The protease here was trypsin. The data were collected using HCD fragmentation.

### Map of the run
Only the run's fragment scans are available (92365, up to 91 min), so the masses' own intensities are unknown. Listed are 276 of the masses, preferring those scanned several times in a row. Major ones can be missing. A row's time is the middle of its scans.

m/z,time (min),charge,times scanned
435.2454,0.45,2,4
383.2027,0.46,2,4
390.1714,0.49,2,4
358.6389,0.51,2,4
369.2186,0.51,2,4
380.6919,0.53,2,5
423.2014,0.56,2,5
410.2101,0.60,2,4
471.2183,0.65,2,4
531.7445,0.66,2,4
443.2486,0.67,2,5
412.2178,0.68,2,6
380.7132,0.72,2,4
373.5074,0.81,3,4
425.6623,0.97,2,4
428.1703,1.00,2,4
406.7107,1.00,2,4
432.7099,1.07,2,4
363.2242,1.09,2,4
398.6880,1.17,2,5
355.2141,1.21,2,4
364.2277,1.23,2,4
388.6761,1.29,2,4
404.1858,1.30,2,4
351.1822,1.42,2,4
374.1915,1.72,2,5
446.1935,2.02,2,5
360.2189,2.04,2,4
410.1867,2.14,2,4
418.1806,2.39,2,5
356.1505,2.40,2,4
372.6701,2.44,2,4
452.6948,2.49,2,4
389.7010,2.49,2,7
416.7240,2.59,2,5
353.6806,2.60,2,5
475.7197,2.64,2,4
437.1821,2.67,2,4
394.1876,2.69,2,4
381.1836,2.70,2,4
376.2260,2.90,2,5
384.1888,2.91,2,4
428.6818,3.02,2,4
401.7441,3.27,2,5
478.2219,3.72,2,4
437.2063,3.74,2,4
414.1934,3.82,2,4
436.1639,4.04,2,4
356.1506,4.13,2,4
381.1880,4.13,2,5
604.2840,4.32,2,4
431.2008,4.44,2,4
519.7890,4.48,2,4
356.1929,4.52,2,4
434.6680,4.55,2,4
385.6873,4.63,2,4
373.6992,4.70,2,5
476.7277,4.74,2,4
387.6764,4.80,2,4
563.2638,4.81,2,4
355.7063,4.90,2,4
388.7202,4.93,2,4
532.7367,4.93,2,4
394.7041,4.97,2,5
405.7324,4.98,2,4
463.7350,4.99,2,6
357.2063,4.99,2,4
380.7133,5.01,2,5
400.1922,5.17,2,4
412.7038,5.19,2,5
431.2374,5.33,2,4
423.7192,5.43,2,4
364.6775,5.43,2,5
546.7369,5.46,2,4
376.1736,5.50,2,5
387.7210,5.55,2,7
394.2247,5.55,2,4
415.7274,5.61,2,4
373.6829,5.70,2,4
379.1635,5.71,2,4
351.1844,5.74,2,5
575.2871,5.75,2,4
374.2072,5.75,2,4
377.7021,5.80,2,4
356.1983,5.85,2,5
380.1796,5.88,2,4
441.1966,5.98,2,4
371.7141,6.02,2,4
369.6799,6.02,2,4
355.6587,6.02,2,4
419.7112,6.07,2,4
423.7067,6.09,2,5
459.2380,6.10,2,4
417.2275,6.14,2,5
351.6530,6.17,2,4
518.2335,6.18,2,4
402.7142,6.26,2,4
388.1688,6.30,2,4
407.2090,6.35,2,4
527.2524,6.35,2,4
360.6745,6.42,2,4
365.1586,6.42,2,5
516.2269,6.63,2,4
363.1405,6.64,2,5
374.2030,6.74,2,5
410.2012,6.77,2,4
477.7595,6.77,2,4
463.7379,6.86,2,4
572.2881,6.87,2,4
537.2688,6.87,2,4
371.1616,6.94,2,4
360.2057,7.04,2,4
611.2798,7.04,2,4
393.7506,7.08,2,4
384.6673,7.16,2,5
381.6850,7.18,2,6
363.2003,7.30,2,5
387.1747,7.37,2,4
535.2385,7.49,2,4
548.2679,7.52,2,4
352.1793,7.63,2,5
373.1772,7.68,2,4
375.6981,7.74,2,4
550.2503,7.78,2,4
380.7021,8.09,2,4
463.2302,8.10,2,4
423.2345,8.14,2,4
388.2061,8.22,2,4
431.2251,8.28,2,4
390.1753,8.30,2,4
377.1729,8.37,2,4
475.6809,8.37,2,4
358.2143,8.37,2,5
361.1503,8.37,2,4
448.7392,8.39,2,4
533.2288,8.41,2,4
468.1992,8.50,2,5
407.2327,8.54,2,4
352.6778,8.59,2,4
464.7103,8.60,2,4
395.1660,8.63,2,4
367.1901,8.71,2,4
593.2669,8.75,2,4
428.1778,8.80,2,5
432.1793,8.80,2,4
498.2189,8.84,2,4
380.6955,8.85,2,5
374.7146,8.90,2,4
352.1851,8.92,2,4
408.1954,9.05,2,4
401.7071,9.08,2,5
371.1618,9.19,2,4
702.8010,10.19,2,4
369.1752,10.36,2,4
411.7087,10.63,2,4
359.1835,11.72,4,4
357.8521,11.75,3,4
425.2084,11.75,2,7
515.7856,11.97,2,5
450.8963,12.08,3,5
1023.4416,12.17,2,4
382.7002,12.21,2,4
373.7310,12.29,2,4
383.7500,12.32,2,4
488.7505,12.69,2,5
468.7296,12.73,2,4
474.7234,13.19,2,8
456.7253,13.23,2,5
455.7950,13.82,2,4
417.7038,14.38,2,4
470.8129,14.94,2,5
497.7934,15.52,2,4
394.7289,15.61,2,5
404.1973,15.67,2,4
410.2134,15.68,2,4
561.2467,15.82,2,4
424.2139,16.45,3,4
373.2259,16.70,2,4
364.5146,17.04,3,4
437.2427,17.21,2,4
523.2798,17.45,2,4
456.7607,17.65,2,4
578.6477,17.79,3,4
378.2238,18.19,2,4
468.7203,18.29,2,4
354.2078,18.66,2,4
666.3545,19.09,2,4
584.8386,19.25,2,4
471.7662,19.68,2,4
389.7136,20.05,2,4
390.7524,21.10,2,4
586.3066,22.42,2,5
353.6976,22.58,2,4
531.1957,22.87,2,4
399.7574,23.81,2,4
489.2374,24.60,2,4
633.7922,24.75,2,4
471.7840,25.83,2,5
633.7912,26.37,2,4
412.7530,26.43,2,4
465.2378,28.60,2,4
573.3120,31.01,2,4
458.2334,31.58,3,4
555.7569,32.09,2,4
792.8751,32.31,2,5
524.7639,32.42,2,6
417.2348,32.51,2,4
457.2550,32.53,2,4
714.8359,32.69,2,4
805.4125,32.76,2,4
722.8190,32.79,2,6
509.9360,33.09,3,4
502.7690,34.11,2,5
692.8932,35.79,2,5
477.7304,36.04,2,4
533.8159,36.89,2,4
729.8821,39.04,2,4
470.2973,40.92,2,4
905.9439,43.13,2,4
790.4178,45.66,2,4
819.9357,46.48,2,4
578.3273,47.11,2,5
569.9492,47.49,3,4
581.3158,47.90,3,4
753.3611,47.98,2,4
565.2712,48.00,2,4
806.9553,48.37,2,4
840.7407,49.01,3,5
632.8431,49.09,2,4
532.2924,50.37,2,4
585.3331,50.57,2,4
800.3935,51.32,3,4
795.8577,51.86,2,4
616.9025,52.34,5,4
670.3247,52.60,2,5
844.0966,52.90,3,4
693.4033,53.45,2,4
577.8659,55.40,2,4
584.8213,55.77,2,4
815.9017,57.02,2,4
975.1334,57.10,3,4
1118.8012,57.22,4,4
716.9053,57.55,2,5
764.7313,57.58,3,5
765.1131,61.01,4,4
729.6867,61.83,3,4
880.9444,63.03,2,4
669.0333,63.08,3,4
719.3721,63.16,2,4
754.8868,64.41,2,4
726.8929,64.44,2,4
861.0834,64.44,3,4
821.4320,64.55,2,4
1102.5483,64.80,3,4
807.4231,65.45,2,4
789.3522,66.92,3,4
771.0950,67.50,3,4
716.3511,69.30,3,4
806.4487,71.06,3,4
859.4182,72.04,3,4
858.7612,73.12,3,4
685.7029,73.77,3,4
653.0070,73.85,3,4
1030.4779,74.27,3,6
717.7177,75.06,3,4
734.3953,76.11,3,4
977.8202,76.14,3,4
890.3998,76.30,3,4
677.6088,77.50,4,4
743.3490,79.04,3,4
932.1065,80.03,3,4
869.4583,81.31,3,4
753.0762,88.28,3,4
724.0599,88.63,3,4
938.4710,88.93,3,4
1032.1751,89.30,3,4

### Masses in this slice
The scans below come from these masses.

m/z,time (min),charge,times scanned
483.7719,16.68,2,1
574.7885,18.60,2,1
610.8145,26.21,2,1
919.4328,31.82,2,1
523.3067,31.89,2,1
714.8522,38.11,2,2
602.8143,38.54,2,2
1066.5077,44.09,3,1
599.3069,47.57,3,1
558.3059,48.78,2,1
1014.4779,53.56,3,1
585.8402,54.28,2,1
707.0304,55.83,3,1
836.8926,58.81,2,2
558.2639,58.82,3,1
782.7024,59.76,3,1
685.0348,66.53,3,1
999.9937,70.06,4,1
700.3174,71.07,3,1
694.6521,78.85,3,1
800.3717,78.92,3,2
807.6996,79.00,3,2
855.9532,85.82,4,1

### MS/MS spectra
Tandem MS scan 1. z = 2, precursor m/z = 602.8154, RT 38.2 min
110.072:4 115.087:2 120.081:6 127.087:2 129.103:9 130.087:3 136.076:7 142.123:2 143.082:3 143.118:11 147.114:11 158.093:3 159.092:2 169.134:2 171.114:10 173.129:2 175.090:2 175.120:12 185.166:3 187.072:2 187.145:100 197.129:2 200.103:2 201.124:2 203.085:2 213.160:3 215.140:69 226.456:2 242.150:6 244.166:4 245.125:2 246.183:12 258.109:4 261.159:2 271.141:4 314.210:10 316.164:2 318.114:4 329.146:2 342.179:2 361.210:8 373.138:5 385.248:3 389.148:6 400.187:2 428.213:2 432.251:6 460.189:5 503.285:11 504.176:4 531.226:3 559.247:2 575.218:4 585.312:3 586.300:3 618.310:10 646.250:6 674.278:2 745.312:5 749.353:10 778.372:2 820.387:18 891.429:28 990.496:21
Peak identities:
147.114 → y(1)+ +K
246.183 → y(2)+ +V
361.210 → y(3)+ +D
432.251 → y(4)+ +A
503.285 → y(5)+ +A
618.310 → y(6)+ +D
749.353 → y(7)+ +M
820.387 → y(8)+ +A
891.429 → y(9)+ +A
990.496 → y(10)+ +V
215.140 → b(2)+ +TL
314.210 → b(3)+ +V
385.248 → b(4)+ +A
129.103 → y(1)-H2O+
130.087 → y(1)-NH3+
197.129 → b(2)-H2O+
187.145 → a(2)+
115.087 → int AA-CO
143.082 → int AA
143.118 → int VA-CO
171.114 → int VA
175.090 → int AM-CO
185.166 → int LV-CO
187.072 → int DA
203.085 → int AM
213.160 → int LV
242.150 → int VAA
258.109 → int DAA
318.114 → int AMD
373.138 → int DAAD
389.148 → int AAMD
ID: TLVAAMDAADVK
How sure: 99%
Also possible: none

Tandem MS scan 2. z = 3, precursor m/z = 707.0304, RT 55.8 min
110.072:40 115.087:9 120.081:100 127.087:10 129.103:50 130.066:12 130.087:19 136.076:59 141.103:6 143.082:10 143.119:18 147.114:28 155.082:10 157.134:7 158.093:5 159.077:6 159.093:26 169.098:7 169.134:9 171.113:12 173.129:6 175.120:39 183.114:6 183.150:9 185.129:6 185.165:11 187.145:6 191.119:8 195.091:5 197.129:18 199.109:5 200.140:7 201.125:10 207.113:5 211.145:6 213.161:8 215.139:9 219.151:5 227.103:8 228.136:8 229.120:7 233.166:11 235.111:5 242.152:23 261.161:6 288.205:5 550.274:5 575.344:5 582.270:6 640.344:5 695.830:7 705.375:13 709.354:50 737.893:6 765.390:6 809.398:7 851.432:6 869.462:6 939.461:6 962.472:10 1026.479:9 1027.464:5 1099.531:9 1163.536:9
Peak identities:
175.120 → y(1)+ +R
1026.479 → y(9)+
1163.536 → y(10)+ +H
582.270 → y(10)++
695.830 → y(13)++ +GAV
809.398 → y(15)++ +NL
143.082 → b(2)+ +AA
242.152 → b(3)+ +V
158.093 → y(1)-NH3+
962.472 → y(9)-CH4SO+
1099.531 → y(10)-CH4SO+
550.274 → y(10)-CH4SO++
115.087 → a(2)+
228.136 → int GAV
110.072 → H immonium
120.081 → F immonium
ID: AAVLFNLGAVHSQM[+15.9949]GLGFDR
How sure: 90%
Also possible: none

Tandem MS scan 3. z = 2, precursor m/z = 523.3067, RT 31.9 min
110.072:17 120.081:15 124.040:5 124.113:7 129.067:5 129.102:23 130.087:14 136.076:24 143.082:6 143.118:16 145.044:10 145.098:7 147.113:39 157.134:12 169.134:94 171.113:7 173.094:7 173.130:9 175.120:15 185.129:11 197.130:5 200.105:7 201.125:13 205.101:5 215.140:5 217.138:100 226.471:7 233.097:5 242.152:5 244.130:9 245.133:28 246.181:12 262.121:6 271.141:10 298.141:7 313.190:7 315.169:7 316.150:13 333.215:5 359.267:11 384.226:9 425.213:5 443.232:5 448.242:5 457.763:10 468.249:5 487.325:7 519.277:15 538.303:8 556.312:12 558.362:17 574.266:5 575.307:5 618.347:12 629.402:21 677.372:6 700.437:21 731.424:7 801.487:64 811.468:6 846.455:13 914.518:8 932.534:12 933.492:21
Peak identities:
147.113 → y(1)+ +K
246.181 → y(2)+ +V
359.267 → y(3)+ +L
487.325 → y(4)+ +Q
558.362 → y(5)+ +A
629.402 → y(6)+ +A
700.437 → y(7)+ +A
801.487 → y(8)+ +T
932.534 → y(9)+ +M
245.133 → b(2)+ +IM
129.102 → y(1)-H2O+
130.087 → y(1)-NH3+
914.518 → y(9)-H2O+
457.763 → y(9)-H2O++
217.138 → a(2)+
244.130 → int TAA
271.141 → int AAQ
313.190 → int AQL
315.169 → int TAAA
384.226 → int AAQL
ID: IMTAAAQLVK
How sure: 99%
Also possible: none

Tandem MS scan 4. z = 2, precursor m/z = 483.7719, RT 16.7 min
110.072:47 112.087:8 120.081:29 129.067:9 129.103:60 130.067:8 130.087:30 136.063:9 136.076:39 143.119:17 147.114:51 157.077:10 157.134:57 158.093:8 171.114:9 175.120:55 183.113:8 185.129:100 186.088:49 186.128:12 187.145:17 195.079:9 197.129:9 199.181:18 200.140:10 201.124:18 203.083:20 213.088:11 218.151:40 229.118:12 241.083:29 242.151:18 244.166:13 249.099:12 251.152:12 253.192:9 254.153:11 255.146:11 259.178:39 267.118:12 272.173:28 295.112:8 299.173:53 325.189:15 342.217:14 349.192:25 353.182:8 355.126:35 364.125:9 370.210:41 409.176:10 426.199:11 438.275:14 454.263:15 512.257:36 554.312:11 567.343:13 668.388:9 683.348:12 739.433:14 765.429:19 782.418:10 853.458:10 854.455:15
Peak identities:
175.120 → y(1)+ +R
554.312 → y(4)+ +HLE
683.348 → y(5)+ +E
782.418 → y(6)+ +V
853.458 → y(7)+ +A
185.129 → b(2)+ +IA
158.093 → y(1)-NH3+
157.134 → a(2)+
110.072 → H immonium
112.087 → R-NH3 immonium
ID: IAVEHLER
How sure: 95%
Also possible: none

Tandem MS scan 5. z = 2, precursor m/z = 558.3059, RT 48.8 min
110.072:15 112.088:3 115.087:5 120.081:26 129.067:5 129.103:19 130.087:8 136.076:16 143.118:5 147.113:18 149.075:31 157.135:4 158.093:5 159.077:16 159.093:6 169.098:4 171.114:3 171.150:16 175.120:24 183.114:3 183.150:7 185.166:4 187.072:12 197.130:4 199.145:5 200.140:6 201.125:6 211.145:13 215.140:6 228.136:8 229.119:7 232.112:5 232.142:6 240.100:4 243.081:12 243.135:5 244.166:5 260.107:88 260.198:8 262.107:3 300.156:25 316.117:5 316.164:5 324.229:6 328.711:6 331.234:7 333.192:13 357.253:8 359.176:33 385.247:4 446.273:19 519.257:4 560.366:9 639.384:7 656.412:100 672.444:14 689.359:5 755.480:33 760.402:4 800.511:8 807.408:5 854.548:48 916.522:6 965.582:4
Peak identities:
175.120 → y(1)+ +R
333.192 → y(3)+ +SA
446.273 → y(4)+ +L
672.444 → y(6)+ +LL
800.511 → y(7)+ +Q
187.072 → b(2)+ +DA
316.117 → b(3)+ +E
158.093 → y(1)-NH3+
316.164 → y(3)-NH3+
159.077 → a(2)+
112.088 → R-NH3 immonium
ID: DAEQLLLSAR
How sure: 90%
Also possible: none
Likely interfering peptide: MQVVPLLASR (2+, m/z 557.33): b(2)+ 260.107, b(3)+ 359.176, y(6)+ 656.412, y(7)+ 755.480, y(8)+ 854.548

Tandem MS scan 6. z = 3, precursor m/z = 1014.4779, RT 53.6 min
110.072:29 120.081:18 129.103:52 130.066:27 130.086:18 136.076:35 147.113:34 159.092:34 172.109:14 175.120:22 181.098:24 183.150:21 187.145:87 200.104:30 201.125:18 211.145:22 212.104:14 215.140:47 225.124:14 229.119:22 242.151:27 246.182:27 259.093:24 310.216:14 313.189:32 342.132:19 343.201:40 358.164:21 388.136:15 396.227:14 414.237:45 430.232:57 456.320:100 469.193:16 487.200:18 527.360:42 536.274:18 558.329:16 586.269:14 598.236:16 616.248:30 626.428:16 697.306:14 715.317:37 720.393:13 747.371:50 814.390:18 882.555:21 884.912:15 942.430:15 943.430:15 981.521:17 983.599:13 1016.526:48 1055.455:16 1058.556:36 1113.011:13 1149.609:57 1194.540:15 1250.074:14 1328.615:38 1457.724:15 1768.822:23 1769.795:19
Peak identities:
147.113 → y(1)+ +K
246.182 → y(2)+ +V
456.320 → y(4)+ +PI
527.360 → y(5)+ +A
626.428 → y(6)+ +V
882.555 → y(9)+ +GAQ
983.599 → y(10)+ +T
1457.724 → y(14)+
229.119 → b(2)+ +EV
358.164 → b(3)+ +E
487.200 → b(4)+ +E
616.248 → b(5)+ +E
715.317 → b(6)+ +V
814.390 → b(7)+ +V
943.430 → b(8)+ +E
129.103 → y(1)-H2O+
130.086 → y(1)-NH3+
469.193 → b(4)-H2O+
598.236 → b(5)-H2O+
697.306 → b(6)-H2O+
201.125 → a(2)+
310.216 → int PIV
388.136 → int EEE
396.227 → int QVAP
ID: EVEEEVVEENPSAAADDEDTGAQVAPIVK as its M+1 isotope
How sure: 98%
Also possible: none

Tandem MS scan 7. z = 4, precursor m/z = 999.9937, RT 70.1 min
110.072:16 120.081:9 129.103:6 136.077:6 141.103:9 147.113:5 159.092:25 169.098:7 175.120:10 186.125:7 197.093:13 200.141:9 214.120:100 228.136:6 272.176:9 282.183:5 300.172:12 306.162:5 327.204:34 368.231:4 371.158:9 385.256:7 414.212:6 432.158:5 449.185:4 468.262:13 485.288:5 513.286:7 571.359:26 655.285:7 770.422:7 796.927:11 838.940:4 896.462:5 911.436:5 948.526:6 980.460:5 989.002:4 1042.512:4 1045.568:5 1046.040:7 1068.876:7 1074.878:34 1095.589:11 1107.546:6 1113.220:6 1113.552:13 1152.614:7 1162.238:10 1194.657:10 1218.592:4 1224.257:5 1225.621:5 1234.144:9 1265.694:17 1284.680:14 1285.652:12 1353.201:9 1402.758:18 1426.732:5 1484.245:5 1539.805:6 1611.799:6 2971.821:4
Peak identities:
175.120 → y(1)+ +R
571.359 → y(5)+
948.526 → y(8)+ +YVD
1095.589 → y(9)+ +F
1194.657 → y(10)+ +V
1265.694 → y(11)+ +A
1402.758 → y(12)+ +H
468.262 → y(12)+++
1539.805 → y(13)+ +H
838.940 → y(14)++ +H
989.002 → y(16)++ +WN
1152.614 → y(19)++ +TIL
1234.144 → y(20)++ +Y
1284.680 → y(21)++ +T
1353.201 → y(22)++ +H
1426.732 → y(23)++ +F
1484.245 → y(24)++ +D
1042.512 → y(26)+++ +SA
1611.799 → y(27)++ +P
1074.878 → y(27)+++
1113.220 → y(28)+++ +D
1162.238 → y(29)+++ +F
1224.257 → y(30)+++ +W
214.120 → b(2)+ +VN
327.204 → b(3)+ +L
513.286 → b(4)+ +W
911.436 → b(22)+++
1225.621 → y(20)-NH3++
197.093 → b(2)-NH3+
186.125 → a(2)+
485.288 → a(4)+
200.141 → int NL-CO
228.136 → int NL
272.176 → int LW-CO
300.172 → int LW
371.158 → int DPSA
449.185 → int WFD
655.285 → int PSADFH
110.072 → H immonium
120.081 → F immonium
136.077 → Y immonium
159.092 → W immonium
1113.552 → y(28)+++ iso1
ID: VNLWFDPSADFHTYTILWNHHHAVFYVDAVP[+15.9949]IR
How sure: 30%
Also possible: none

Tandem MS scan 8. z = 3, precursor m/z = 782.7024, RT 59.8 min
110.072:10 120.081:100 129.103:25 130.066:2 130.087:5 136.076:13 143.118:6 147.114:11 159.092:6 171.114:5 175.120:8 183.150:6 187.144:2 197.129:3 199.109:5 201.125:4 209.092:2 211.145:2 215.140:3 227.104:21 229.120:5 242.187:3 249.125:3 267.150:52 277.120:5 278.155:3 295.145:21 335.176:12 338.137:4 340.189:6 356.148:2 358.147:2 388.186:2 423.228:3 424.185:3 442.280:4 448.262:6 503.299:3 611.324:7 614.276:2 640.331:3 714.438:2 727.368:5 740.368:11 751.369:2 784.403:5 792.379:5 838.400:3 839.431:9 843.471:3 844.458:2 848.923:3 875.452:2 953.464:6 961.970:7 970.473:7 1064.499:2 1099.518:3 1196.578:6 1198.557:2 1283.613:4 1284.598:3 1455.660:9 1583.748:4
Peak identities:
147.114 → y(1)+ +K
278.155 → y(2)+ +M
335.176 → y(3)+ +G
448.262 → y(4)+ +I
611.324 → y(5)+ +Y
740.368 → y(6)+ +E
839.431 → y(7)+ +V
970.473 → y(8)+ +M
1099.518 → y(9)+ +E
1196.578 → y(10)+ +P
1283.613 → y(11)+ +S
1455.660 → y(13)+ +GD
1583.748 → y(14)+ +K
792.379 → y(14)++
848.923 → y(15)++ +I
961.970 → y(17)++ +PE
295.145 → b(2)+ +FF
424.185 → b(3)+ +E
129.103 → y(1)-H2O+
130.087 → y(1)-NH3+
953.464 → y(8)-NH3+
267.150 → a(2)+
143.118 → int IG-CO
171.114 → int IG
199.109 → int EP-CO
201.125 → int VE-CO
209.092 → int EP-H2O
227.104 → int EP
229.120 → int VE
242.187 → int IK
249.125 → int FE-CO
277.120 → int FE
338.137 → int EPE-H2O
340.189 → int PEI
356.148 → int EPE
358.147 → int PEM
388.186 → int KGDS
640.331 → int PEIKGD
120.081 → F immonium
136.076 → Y immonium
ID: FFEPEIKGDSPEMVEYIGMK
How sure: 99%
Also possible: none

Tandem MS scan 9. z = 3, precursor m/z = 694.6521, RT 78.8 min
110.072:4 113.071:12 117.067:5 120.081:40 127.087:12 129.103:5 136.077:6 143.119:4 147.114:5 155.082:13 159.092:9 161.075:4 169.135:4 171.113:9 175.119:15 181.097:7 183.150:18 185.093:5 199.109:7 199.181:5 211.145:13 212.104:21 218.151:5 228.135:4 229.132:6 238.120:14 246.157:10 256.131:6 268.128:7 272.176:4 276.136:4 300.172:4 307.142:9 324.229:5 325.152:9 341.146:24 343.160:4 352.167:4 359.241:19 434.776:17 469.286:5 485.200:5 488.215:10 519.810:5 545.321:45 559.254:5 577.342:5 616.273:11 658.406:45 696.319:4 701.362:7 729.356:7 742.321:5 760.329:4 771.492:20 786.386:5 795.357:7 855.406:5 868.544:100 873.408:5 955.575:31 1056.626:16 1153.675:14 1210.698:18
Peak identities:
147.114 → y(1)+ +K
218.151 → y(2)+ +A
795.357 → y(7)+
129.103 → y(1)-H2O+
616.273 → y(12)-NH3++
161.075 → a(2)+
120.081 → F immonium
ID: GMFGFFFAEGPVNNFSDAK
How sure: 60%
Also possible: none
Likely interfering peptide: GSPNEFAGIGPTSPLLWLAR (3+, m/z 695.04): y(1)+ 175.119, y(2)+ 246.157, y(3)+ 359.241, b(5)+ 485.200, y(4)+ 545.321, y(5)+ 658.406, b(8)+ 760.329, y(6)+ 771.492, y(7)+ 868.544, b(9)+ 873.408, y(8)+ 955.575, y(9)+ 1056.626, y(10)+ 1153.675, y(11)+ 1210.698

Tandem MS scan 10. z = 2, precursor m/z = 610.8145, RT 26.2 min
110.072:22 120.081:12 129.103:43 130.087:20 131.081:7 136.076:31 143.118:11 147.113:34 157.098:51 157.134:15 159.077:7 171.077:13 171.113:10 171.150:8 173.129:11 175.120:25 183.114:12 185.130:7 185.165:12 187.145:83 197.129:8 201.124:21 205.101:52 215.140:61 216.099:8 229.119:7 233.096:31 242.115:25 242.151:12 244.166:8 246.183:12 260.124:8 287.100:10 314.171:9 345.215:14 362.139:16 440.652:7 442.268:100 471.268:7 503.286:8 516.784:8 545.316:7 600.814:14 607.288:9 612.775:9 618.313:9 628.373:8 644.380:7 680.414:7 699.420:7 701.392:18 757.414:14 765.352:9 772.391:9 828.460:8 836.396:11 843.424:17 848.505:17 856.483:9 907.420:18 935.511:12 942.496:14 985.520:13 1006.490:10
Compared with scan 1, the neutral mass is about 16.00 Da heavier. Recurring here: that scan's b(2)+, y(1)+, y(2)+, y(5)+ and y(6)+. Moved by the same mass: scan 1's y(7)+ to 765.352, y(9)+ to 907.420, y(10)+ to 1006.490.
Peak identities:
147.113 → y(1)+ +K
246.183 → y(2)+ +V
503.286 → y(5)+ +AAD
618.313 → y(6)+ +D
765.352 → y(7)+ +M[+15.9949]
907.420 → y(9)+ +AA
1006.490 → y(10)+ +V
215.140 → b(2)+ +TL
129.103 → y(1)-H2O+
130.087 → y(1)-NH3+
772.391 → y(8)-CH4SO+
843.424 → y(9)-CH4SO+
942.496 → y(10)-CH4SO+
197.129 → b(2)-H2O+
187.145 → a(2)+
242.151 → int VAA
ID: TLVAAM[+15.9949]DAADVK
How sure: 99%
Also possible: none

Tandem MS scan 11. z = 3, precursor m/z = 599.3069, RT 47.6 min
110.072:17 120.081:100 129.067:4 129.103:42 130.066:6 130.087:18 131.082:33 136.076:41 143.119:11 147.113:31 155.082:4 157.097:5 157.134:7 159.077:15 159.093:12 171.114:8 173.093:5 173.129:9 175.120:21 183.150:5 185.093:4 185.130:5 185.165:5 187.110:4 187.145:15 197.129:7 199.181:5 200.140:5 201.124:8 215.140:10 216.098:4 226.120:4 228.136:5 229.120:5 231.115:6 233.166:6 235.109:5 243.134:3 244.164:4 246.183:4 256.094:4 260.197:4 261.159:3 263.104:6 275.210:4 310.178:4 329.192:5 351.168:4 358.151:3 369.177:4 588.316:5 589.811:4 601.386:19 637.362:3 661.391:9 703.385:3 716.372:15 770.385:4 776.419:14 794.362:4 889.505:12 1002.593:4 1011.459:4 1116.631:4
Peak identities:
147.113 → y(1)+ +K
275.210 → y(2)+ +K
661.391 → y(6)+
776.419 → y(7)+ +D
889.505 → y(8)+ +L
1002.593 → y(9)+ +L
1116.631 → y(10)+ +N
159.077 → b(2)+ +SA
129.103 → y(1)-H2O+
130.087 → y(1)-NH3+
131.082 → a(2)+
120.081 → F immonium
ID: SAFDSATNLLDTGDIKK
How sure: 99%
Also possible: none

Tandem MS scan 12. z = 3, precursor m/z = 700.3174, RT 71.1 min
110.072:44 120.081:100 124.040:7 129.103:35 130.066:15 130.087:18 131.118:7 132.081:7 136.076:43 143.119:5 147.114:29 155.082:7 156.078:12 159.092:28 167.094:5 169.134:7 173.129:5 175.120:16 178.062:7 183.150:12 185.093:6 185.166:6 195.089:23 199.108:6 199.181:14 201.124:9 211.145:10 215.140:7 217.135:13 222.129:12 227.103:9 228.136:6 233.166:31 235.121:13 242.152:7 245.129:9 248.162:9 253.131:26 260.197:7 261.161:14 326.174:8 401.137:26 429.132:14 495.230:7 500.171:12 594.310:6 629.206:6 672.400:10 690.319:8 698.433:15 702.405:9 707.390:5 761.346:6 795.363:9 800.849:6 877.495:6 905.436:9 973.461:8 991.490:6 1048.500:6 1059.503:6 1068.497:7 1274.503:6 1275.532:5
Peak identities:
147.114 → y(1)+ +K
167.094 → y(3)++ +DA
795.363 → y(7)+
991.490 → y(9)+ +PV
1048.500 → y(10)+ +G
129.103 → y(1)-H2O+
130.087 → y(1)-NH3+
201.124 → y(2)-NH3+
973.461 → y(9)-H2O+
120.081 → F immonium
ID: GM[+15.9949]FGFFFAEGPVNNFSDAK as its M+1 isotope
How sure: 65%
Also possible: none

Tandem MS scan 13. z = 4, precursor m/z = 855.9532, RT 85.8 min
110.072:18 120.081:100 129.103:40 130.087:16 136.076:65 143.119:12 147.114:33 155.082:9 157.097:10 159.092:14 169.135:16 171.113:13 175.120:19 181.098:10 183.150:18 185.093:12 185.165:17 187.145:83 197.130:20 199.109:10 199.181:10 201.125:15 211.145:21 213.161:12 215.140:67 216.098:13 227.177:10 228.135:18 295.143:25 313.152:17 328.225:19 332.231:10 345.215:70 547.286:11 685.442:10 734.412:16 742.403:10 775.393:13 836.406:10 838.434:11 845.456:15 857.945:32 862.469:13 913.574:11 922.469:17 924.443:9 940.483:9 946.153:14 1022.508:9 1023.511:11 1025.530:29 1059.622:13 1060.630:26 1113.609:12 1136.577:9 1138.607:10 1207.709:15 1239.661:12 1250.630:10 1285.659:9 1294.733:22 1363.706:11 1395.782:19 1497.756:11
Peak identities:
147.114 → y(1)+ +K
332.231 → y(3)+ +GK
734.412 → y(7)+
862.469 → y(8)+ +Q
1025.530 → y(9)+ +Y
1138.607 → y(10)+ +L
1239.661 → y(11)+ +T
946.153 → y(26)+++
1497.756 → y(28)++ +SA
215.140 → b(2)+ +TL
328.225 → b(3)+ +L
129.103 → y(1)-H2O+
130.087 → y(1)-NH3+
197.130 → b(2)-H2O+
187.145 → a(2)+
143.119 → int GL-CO
155.082 → int PG
171.113 → int GL
185.165 → int LV-CO
199.181 → int LL-CO
201.125 → int IS
213.161 → int LV
216.098 → int QS
227.177 → int LL
228.135 → int GLG
313.152 → int SAPG
120.081 → F immonium
136.076 → Y immonium
ID: TLLVSAPGLGQYISGAILFEETLYQSTVDGKK with a sodium ion in place of a proton (+21.982 Da); the site is not settled
How sure: 40%
Also possible: none

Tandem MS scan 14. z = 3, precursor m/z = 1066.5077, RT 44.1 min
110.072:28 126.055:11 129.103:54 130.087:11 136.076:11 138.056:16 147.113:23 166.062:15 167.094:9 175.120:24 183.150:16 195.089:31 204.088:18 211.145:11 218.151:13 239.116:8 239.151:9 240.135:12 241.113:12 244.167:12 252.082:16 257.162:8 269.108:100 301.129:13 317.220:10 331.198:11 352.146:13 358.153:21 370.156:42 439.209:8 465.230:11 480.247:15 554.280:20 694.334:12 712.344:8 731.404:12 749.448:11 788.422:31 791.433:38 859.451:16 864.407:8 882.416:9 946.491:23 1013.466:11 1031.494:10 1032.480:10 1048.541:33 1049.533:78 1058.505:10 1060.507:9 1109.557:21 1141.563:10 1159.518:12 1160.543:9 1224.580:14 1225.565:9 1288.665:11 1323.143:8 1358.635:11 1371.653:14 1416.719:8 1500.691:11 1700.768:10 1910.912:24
Peak identities:
147.113 → y(1)+ +K
218.151 → y(2)+ +A
317.220 → y(3)+ +V
1700.768 → y(16)+
1910.912 → y(18)+ +PI
269.108 → b(2)+ +MH
370.156 → b(3)+ +T
554.280 → b(5)+ +LA
712.344 → b(7)+ +SA
129.103 → y(1)-H2O+
130.087 → y(1)-NH3+
352.146 → b(3)-H2O+
465.230 → b(4)-H2O+
694.334 → b(7)-H2O+
882.416 → b(9)-H2O+
1013.466 → b(10)-H2O+
241.113 → a(2)+
1060.507 → prec-H2O+++
110.072 → H immonium
136.076 → Y immonium
ID: MHTLASASTMQKPISEEFDYSAGPTAEVAK
How sure: 90%
Also possible: none

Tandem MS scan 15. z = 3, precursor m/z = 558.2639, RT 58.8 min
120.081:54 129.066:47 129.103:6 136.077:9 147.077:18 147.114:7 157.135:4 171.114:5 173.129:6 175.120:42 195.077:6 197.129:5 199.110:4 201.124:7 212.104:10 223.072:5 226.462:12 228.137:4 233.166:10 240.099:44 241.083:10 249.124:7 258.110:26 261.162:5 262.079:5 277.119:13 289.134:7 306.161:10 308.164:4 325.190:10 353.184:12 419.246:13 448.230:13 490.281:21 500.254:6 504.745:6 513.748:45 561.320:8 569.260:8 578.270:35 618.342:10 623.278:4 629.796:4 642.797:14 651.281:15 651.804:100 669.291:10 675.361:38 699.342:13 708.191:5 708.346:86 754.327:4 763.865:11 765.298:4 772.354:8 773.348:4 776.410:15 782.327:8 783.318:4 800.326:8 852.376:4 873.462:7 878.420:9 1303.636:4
Peak identities:
175.120 → y(1)+ +R
306.161 → y(2)+ +M
419.246 → y(3)+ +I
490.281 → y(4)+ +A
561.320 → y(5)+ +A
618.342 → y(6)+ +G
675.361 → y(7)+ +G
776.410 → y(8)+ +T
873.462 → y(9)+ +P
578.270 → y(11)++ +E[+21.9819]M
651.804 → y(12)++ +F
708.346 → y(13)++ +I
258.110 → b(2)+ +EQ
669.291 → b(5)+ +IFE[+21.9819]
800.326 → b(6)+ +M
289.134 → y(2)-NH3+
569.260 → y(11)-H2O++
642.797 → y(12)-H2O++
699.342 → y(13)-H2O++
763.865 → y(14)-NH3++
240.099 → b(2)-H2O+
241.083 → b(2)-NH3+
353.184 → b(3)-H2O+
500.254 → b(4)-H2O+
651.281 → b(5)-H2O+
782.327 → b(6)-H2O+
129.066 → int GA
171.114 → int PT-CO
199.110 → int PT
233.166 → int IF-CO
261.162 → int IF
120.081 → F immonium
ID: EQIFEMPTGGAAIMR with a sodium ion in place of a proton (+21.982 Da); the site is not settled
How sure: 90%
Also possible: none

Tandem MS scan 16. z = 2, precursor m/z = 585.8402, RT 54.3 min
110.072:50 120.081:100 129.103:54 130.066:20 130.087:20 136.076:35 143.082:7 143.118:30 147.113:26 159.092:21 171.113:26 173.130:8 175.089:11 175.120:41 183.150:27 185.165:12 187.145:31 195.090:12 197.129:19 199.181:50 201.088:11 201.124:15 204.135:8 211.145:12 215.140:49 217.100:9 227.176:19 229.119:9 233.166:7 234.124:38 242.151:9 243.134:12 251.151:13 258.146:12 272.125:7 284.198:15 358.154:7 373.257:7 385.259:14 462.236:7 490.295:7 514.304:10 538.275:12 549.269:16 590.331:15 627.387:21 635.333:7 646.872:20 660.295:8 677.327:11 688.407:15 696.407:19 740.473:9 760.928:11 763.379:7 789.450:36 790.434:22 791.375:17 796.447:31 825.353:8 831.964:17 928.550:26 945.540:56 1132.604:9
Peak identities:
175.120 → y(1)+ +R
385.259 → y(3)+ +PL
514.304 → y(4)+ +E
627.387 → y(5)+ +L
740.473 → y(6)+ +L
928.550 → y(8)+ +ST
243.134 → b(2)+ +EI
215.140 → a(2)+
ID: EISTLLEPLR
How sure: 90%
Also possible: none
Likely interfering peptide: LLGVTSLDVVR (2+, m/z 586.36): b(2)+ 227.176, b(3)+ 284.198, y(3)+ 373.257, y(6)+ 688.407, y(7)+ 789.450, y(9)+ 945.540

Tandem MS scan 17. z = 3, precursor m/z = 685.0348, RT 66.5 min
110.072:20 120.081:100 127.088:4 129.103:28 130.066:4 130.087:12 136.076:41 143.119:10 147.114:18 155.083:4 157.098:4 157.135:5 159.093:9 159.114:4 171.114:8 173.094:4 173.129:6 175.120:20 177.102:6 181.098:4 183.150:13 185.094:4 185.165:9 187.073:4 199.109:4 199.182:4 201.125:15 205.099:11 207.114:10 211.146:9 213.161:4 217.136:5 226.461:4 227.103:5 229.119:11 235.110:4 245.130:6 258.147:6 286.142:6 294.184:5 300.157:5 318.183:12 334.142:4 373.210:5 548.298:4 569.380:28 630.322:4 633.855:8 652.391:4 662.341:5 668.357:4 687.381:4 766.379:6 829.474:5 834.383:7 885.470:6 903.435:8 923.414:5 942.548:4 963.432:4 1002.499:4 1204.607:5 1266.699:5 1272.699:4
Peak identities:
175.120 → y(1)+ +R
652.391 → y(5)+
1266.699 → y(10)+
633.855 → y(10)++
211.146 → b(2)+ +LP
318.183 → y(5)-NH3++
183.150 → a(2)+
334.142 → int FAD
110.072 → H immonium
120.081 → F immonium
ID: LPSGVFADPFELQHLVQR
How sure: 60%
Also possible: none

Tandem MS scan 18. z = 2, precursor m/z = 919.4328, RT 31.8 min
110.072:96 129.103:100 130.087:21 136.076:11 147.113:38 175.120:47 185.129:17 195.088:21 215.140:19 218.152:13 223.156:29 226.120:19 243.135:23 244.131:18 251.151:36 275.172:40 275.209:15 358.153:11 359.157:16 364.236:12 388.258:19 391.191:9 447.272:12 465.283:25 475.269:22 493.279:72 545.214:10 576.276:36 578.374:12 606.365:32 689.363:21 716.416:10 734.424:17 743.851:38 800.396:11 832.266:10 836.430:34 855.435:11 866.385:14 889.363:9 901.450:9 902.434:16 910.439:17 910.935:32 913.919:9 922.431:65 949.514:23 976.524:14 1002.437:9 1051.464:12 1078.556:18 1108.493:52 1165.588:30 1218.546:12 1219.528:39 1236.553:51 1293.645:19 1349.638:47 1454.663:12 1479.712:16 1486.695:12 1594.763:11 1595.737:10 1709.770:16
Peak identities:
175.120 → y(1)+ +R
391.191 → y(3)+ +SE
576.276 → y(5)+ +GQ
689.363 → y(6)+ +L
836.430 → y(7)+ +F
949.514 → y(8)+ +I
1078.556 → y(9)+ +E
1165.588 → y(10)+ +S
1293.645 → y(11)+ +Q
1479.712 → y(13)+ +GE
1709.770 → y(15)+ +DD
244.131 → b(2)+ +KD
359.157 → b(3)+ +D
889.363 → b(8)+
1002.437 → b(9)+ +I
226.120 → b(2)-H2O+
910.439 → prec-H2O++
910.935 → prec-H2O++ iso1
ID: KDDGEQSEIFLGQSER
How sure: 99%
Also possible: none

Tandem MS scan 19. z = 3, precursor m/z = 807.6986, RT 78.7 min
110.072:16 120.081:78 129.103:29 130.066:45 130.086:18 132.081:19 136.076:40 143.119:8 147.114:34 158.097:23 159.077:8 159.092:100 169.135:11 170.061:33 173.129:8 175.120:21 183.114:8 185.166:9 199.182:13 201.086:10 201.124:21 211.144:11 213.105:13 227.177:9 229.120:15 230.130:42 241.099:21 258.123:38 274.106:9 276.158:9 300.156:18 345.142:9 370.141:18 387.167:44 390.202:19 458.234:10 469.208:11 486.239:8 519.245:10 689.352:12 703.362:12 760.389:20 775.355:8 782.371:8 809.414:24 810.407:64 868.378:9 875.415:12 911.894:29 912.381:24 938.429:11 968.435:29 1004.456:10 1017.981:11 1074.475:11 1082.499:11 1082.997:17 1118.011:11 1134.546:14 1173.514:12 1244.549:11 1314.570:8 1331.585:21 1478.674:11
Peak identities:
147.114 → y(1)+ +K
276.158 → y(2)+ +E
390.202 → y(3)+ +N
519.245 → y(4)+ +E
689.352 → y(6)+ +GL
760.389 → y(7)+ +A
875.415 → y(8)+ +D
1173.514 → y(10)+ +FE[+21.9819]
1244.549 → y(11)+ +A
1331.585 → y(12)+ +S
775.355 → y(14)++ +AF
868.378 → y(16)++ +AD
911.894 → y(17)++ +S
968.435 → y(18)++ +L
1017.981 → y(19)++ +V
1082.499 → y(20)++ +E
1118.011 → y(21)++ +A
258.123 → b(2)+ +WA
387.167 → b(3)+ +E
486.239 → b(4)+ +V
129.103 → y(1)-H2O+
130.086 → y(1)-NH3+
1314.570 → y(12)-NH3+
230.130 → a(2)+
159.077 → int SA
173.129 → int LS-CO
183.114 → int LS-H2O
201.124 → int LS
229.120 → int EV
274.106 → int SAD
300.156 → int AEV
345.142 → int SADA
370.141 → int AFE[+21.9819]
120.081 → F immonium
159.092 → W immonium
1082.997 → y(20)++ iso1
ID: WAEVLSADAFSAFEDAGLENEK with a sodium ion in place of a proton (+21.982 Da); the site is not settled
How sure: 90%
Also possible: none

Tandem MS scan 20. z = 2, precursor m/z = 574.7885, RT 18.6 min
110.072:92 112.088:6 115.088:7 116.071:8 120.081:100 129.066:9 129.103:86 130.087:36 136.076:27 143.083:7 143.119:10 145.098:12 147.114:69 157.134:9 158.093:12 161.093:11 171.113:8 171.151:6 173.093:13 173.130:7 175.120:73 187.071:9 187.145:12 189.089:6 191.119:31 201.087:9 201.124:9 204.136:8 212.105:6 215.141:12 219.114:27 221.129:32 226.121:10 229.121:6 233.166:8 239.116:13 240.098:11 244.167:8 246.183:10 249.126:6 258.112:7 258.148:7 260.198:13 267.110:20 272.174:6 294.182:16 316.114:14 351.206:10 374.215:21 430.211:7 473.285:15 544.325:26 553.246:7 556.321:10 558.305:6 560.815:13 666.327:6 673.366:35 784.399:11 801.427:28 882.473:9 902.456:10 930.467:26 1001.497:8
Peak identities:
175.120 → y(1)+ +R
374.215 → y(3)+ +AQ
473.285 → y(4)+ +V
544.325 → y(5)+ +A
673.366 → y(6)+ +E
801.427 → y(7)+ +Q
930.467 → y(8)+ +E
1001.497 → y(9)+ +A
219.114 → b(2)+ +FA
158.093 → y(1)-NH3+
784.399 → y(7)-NH3+
191.119 → a(2)+
112.088 → R-NH3 immonium
120.081 → F immonium
ID: FAEQEAVAQR
How sure: 99%
Also possible: none

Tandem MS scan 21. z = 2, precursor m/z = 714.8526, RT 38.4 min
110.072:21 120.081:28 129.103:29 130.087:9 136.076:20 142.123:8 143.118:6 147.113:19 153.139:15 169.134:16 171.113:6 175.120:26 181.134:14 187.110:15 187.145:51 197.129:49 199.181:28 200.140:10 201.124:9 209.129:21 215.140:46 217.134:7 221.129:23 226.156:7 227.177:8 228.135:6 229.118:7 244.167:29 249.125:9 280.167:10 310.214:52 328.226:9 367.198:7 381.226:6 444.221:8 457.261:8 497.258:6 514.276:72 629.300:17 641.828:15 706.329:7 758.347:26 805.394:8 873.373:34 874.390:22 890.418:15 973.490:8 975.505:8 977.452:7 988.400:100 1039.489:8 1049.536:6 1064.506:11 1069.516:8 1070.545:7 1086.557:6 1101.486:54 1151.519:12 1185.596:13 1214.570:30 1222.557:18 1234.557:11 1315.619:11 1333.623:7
Peak identities:
175.120 → y(1)+ +R
514.276 → y(6)+
629.300 → y(7)+ +D
758.347 → y(8)+ +E
873.373 → y(9)+ +D
988.400 → y(10)+ +D
1101.486 → y(11)+ +I
1214.570 → y(12)+ +L
1315.619 → y(13)+ +T
215.140 → b(2)+ +IT
328.226 → b(3)+ +L
1069.516 → b(10)+
197.129 → b(2)-H2O+
310.214 → b(3)-H2O+
187.145 → a(2)+
199.181 → int LI-CO
201.124 → int ID-CO
227.177 → int LI
229.118 → int ID
ID: ITLIDDEDGPGGAR
How sure: 99%
Also possible: none

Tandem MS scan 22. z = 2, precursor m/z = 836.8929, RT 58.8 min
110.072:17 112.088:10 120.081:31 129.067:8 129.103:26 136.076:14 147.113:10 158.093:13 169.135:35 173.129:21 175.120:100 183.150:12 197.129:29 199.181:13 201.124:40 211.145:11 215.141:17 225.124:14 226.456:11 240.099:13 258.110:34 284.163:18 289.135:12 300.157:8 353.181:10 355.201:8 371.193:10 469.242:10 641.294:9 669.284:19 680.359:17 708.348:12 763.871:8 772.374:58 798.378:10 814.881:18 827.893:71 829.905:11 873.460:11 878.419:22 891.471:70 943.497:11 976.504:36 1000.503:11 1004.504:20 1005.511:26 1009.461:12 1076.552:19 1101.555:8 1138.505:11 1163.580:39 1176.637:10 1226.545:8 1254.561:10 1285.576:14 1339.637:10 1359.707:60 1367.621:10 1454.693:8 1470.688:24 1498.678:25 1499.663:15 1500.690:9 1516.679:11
Same neutral mass as scan 15, at another charge and at about the same time. Recurring here: scan 15's b(2)+, b(5)+, y(1)+, y(9)+ and y(13)++.
Peak identities:
175.120 → y(1)+ +R
873.460 → y(9)+
1004.504 → y(10)+ +M
708.348 → y(13)++ +IFE[+21.9819]
772.374 → y(14)++ +Q
258.110 → b(2)+ +EQ
371.193 → b(3)+ +I
669.284 → b(5)+ +FE[+21.9819]
1254.561 → b(12)+
1367.621 → b(13)+ +I
1498.678 → b(14)+ +M
158.093 → y(1)-NH3+
289.135 → y(2)-NH3+
1138.505 → y(11)-NH3+
1285.576 → y(12)-NH3+
763.871 → y(14)-NH3++
240.099 → b(2)-H2O+
353.181 → b(3)-H2O+
641.294 → a(5)+
1226.545 → a(12)+
1339.637 → a(13)+
827.893 → prec-H2O++
112.088 → R-NH3 immonium
120.081 → F immonium
ID: EQIFEMPTGGAAIMR with a sodium ion in place of a proton (+21.982 Da); the site is not settled
How sure: 90%
Also possible: none

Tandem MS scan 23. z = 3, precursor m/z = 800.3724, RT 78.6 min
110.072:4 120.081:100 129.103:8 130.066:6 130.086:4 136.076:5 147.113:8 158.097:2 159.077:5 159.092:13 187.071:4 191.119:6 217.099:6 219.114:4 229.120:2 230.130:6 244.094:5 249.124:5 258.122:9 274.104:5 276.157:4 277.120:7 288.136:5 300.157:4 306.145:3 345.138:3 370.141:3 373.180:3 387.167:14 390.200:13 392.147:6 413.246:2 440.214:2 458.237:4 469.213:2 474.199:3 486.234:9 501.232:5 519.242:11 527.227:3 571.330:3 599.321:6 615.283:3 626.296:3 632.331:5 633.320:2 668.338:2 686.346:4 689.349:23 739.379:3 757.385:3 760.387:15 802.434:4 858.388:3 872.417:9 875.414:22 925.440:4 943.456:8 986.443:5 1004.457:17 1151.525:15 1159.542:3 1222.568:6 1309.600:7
Compared with scan 19, this peptide measures about 21.98 Da lighter. The peaks in common include scan 19's b(4)+, y(1)+, y(2)+, y(3)+, y(4)+, y(6)+, y(7)+ and y(8)+. Shifted by that mass: that scan's y(10)+ to 1151.525, y(11)+ to 1222.568, y(12)+ to 1309.600.
Peak identities:
147.113 → y(1)+ +K
276.157 → y(2)+ +E
390.200 → y(3)+ +N
519.242 → y(4)+ +E
632.331 → y(5)+ +L
689.349 → y(6)+ +G
760.387 → y(7)+ +A
875.414 → y(8)+ +D
1004.457 → y(9)+ +E
1151.525 → y(10)+ +F
1222.568 → y(11)+ +A
1309.600 → y(12)+ +S
258.122 → b(2)+ +WA
387.167 → b(3)+ +E
486.234 → b(4)+ +V
599.321 → b(5)+ +L
757.385 → b(7)+ +SA
872.417 → b(8)+ +D
943.456 → b(9)+ +A
129.103 → y(1)-H2O+
130.086 → y(1)-NH3+
501.232 → y(4)-H2O+
858.388 → y(8)-NH3+
986.443 → y(9)-H2O+
668.338 → b(6)-H2O+
739.379 → b(7)-H2O+
925.440 → b(9)-H2O+
1159.542 → b(11)-H2O+
230.130 → a(2)+
571.330 → a(5)+
159.077 → int SA
187.071 → int AD
191.119 → int AF-CO
219.114 → int AF
229.120 → int EV
244.094 → int EN
249.124 → int FE-CO
274.104 → int SAD
277.120 → int FE
288.136 → int AFS-H2O
300.157 → int AEV
306.145 → int AFS
392.147 → int FED
120.081 → F immonium
159.092 → W immonium
ID: WAEVLSADAFSAFEDAGLENEK
How sure: 99%
Also possible: none

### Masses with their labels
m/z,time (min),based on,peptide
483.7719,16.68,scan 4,IAVEHLER
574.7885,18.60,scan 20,FAEQEAVAQR
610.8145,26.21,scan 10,TLVAAM[+15.9949]DAADVK
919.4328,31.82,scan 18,KDDGEQSEIFLGQSER
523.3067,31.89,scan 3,IMTAAAQLVK
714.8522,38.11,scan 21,ITLIDDEDGPGGAR
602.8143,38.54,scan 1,TLVAAMDAADVK
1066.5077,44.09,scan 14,MHTLASASTMQKPISEEFDYSAGPTAEVAK
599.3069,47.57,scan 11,SAFDSATNLLDTGDIKK
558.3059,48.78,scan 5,DAEQLLLSAR
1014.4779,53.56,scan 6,EVEEEVVEENPSAAADDEDTGAQVAPIVK as its M+1 isotope
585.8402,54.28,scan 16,EISTLLEPLR
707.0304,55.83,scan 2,AAVLFNLGAVHSQM[+15.9949]GLGFDR
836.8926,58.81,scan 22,EQIFEMPTGGAAIMR with a sodium ion in place of a proton (+21.982 Da) (unlocalised)
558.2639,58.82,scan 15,"EQIFEMPTGGAAIMR plus a sodium ion in place of a proton (+21.982 Da), site not determined"
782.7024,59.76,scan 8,FFEPEIKGDSPEMVEYIGMK
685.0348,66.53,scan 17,LPSGVFADPFELQHLVQR (uncertain)
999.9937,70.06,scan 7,VNLWFDPSADFHTYTILWNHHHAVFYVDAVP[+15.9949]IR (only a guess)
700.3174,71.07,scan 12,GM[+15.9949]FGFFFAEGPVNNFSDAK as its M+1 isotope (uncertain)
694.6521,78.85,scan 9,GMFGFFFAEGPVNNFSDAK (uncertain)
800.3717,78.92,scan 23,WAEVLSADAFSAFEDAGLENEK
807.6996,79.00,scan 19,"WAEVLSADAFSAFEDAGLENEK plus a sodium ion in place of a proton (+21.982 Da), site not determined"
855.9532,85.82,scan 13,TLLVSAPGLGQYISGAILFEETLYQSTVDGKK with a sodium ion in place of a proton (+21.982 Da); the site is not settled (only a guess)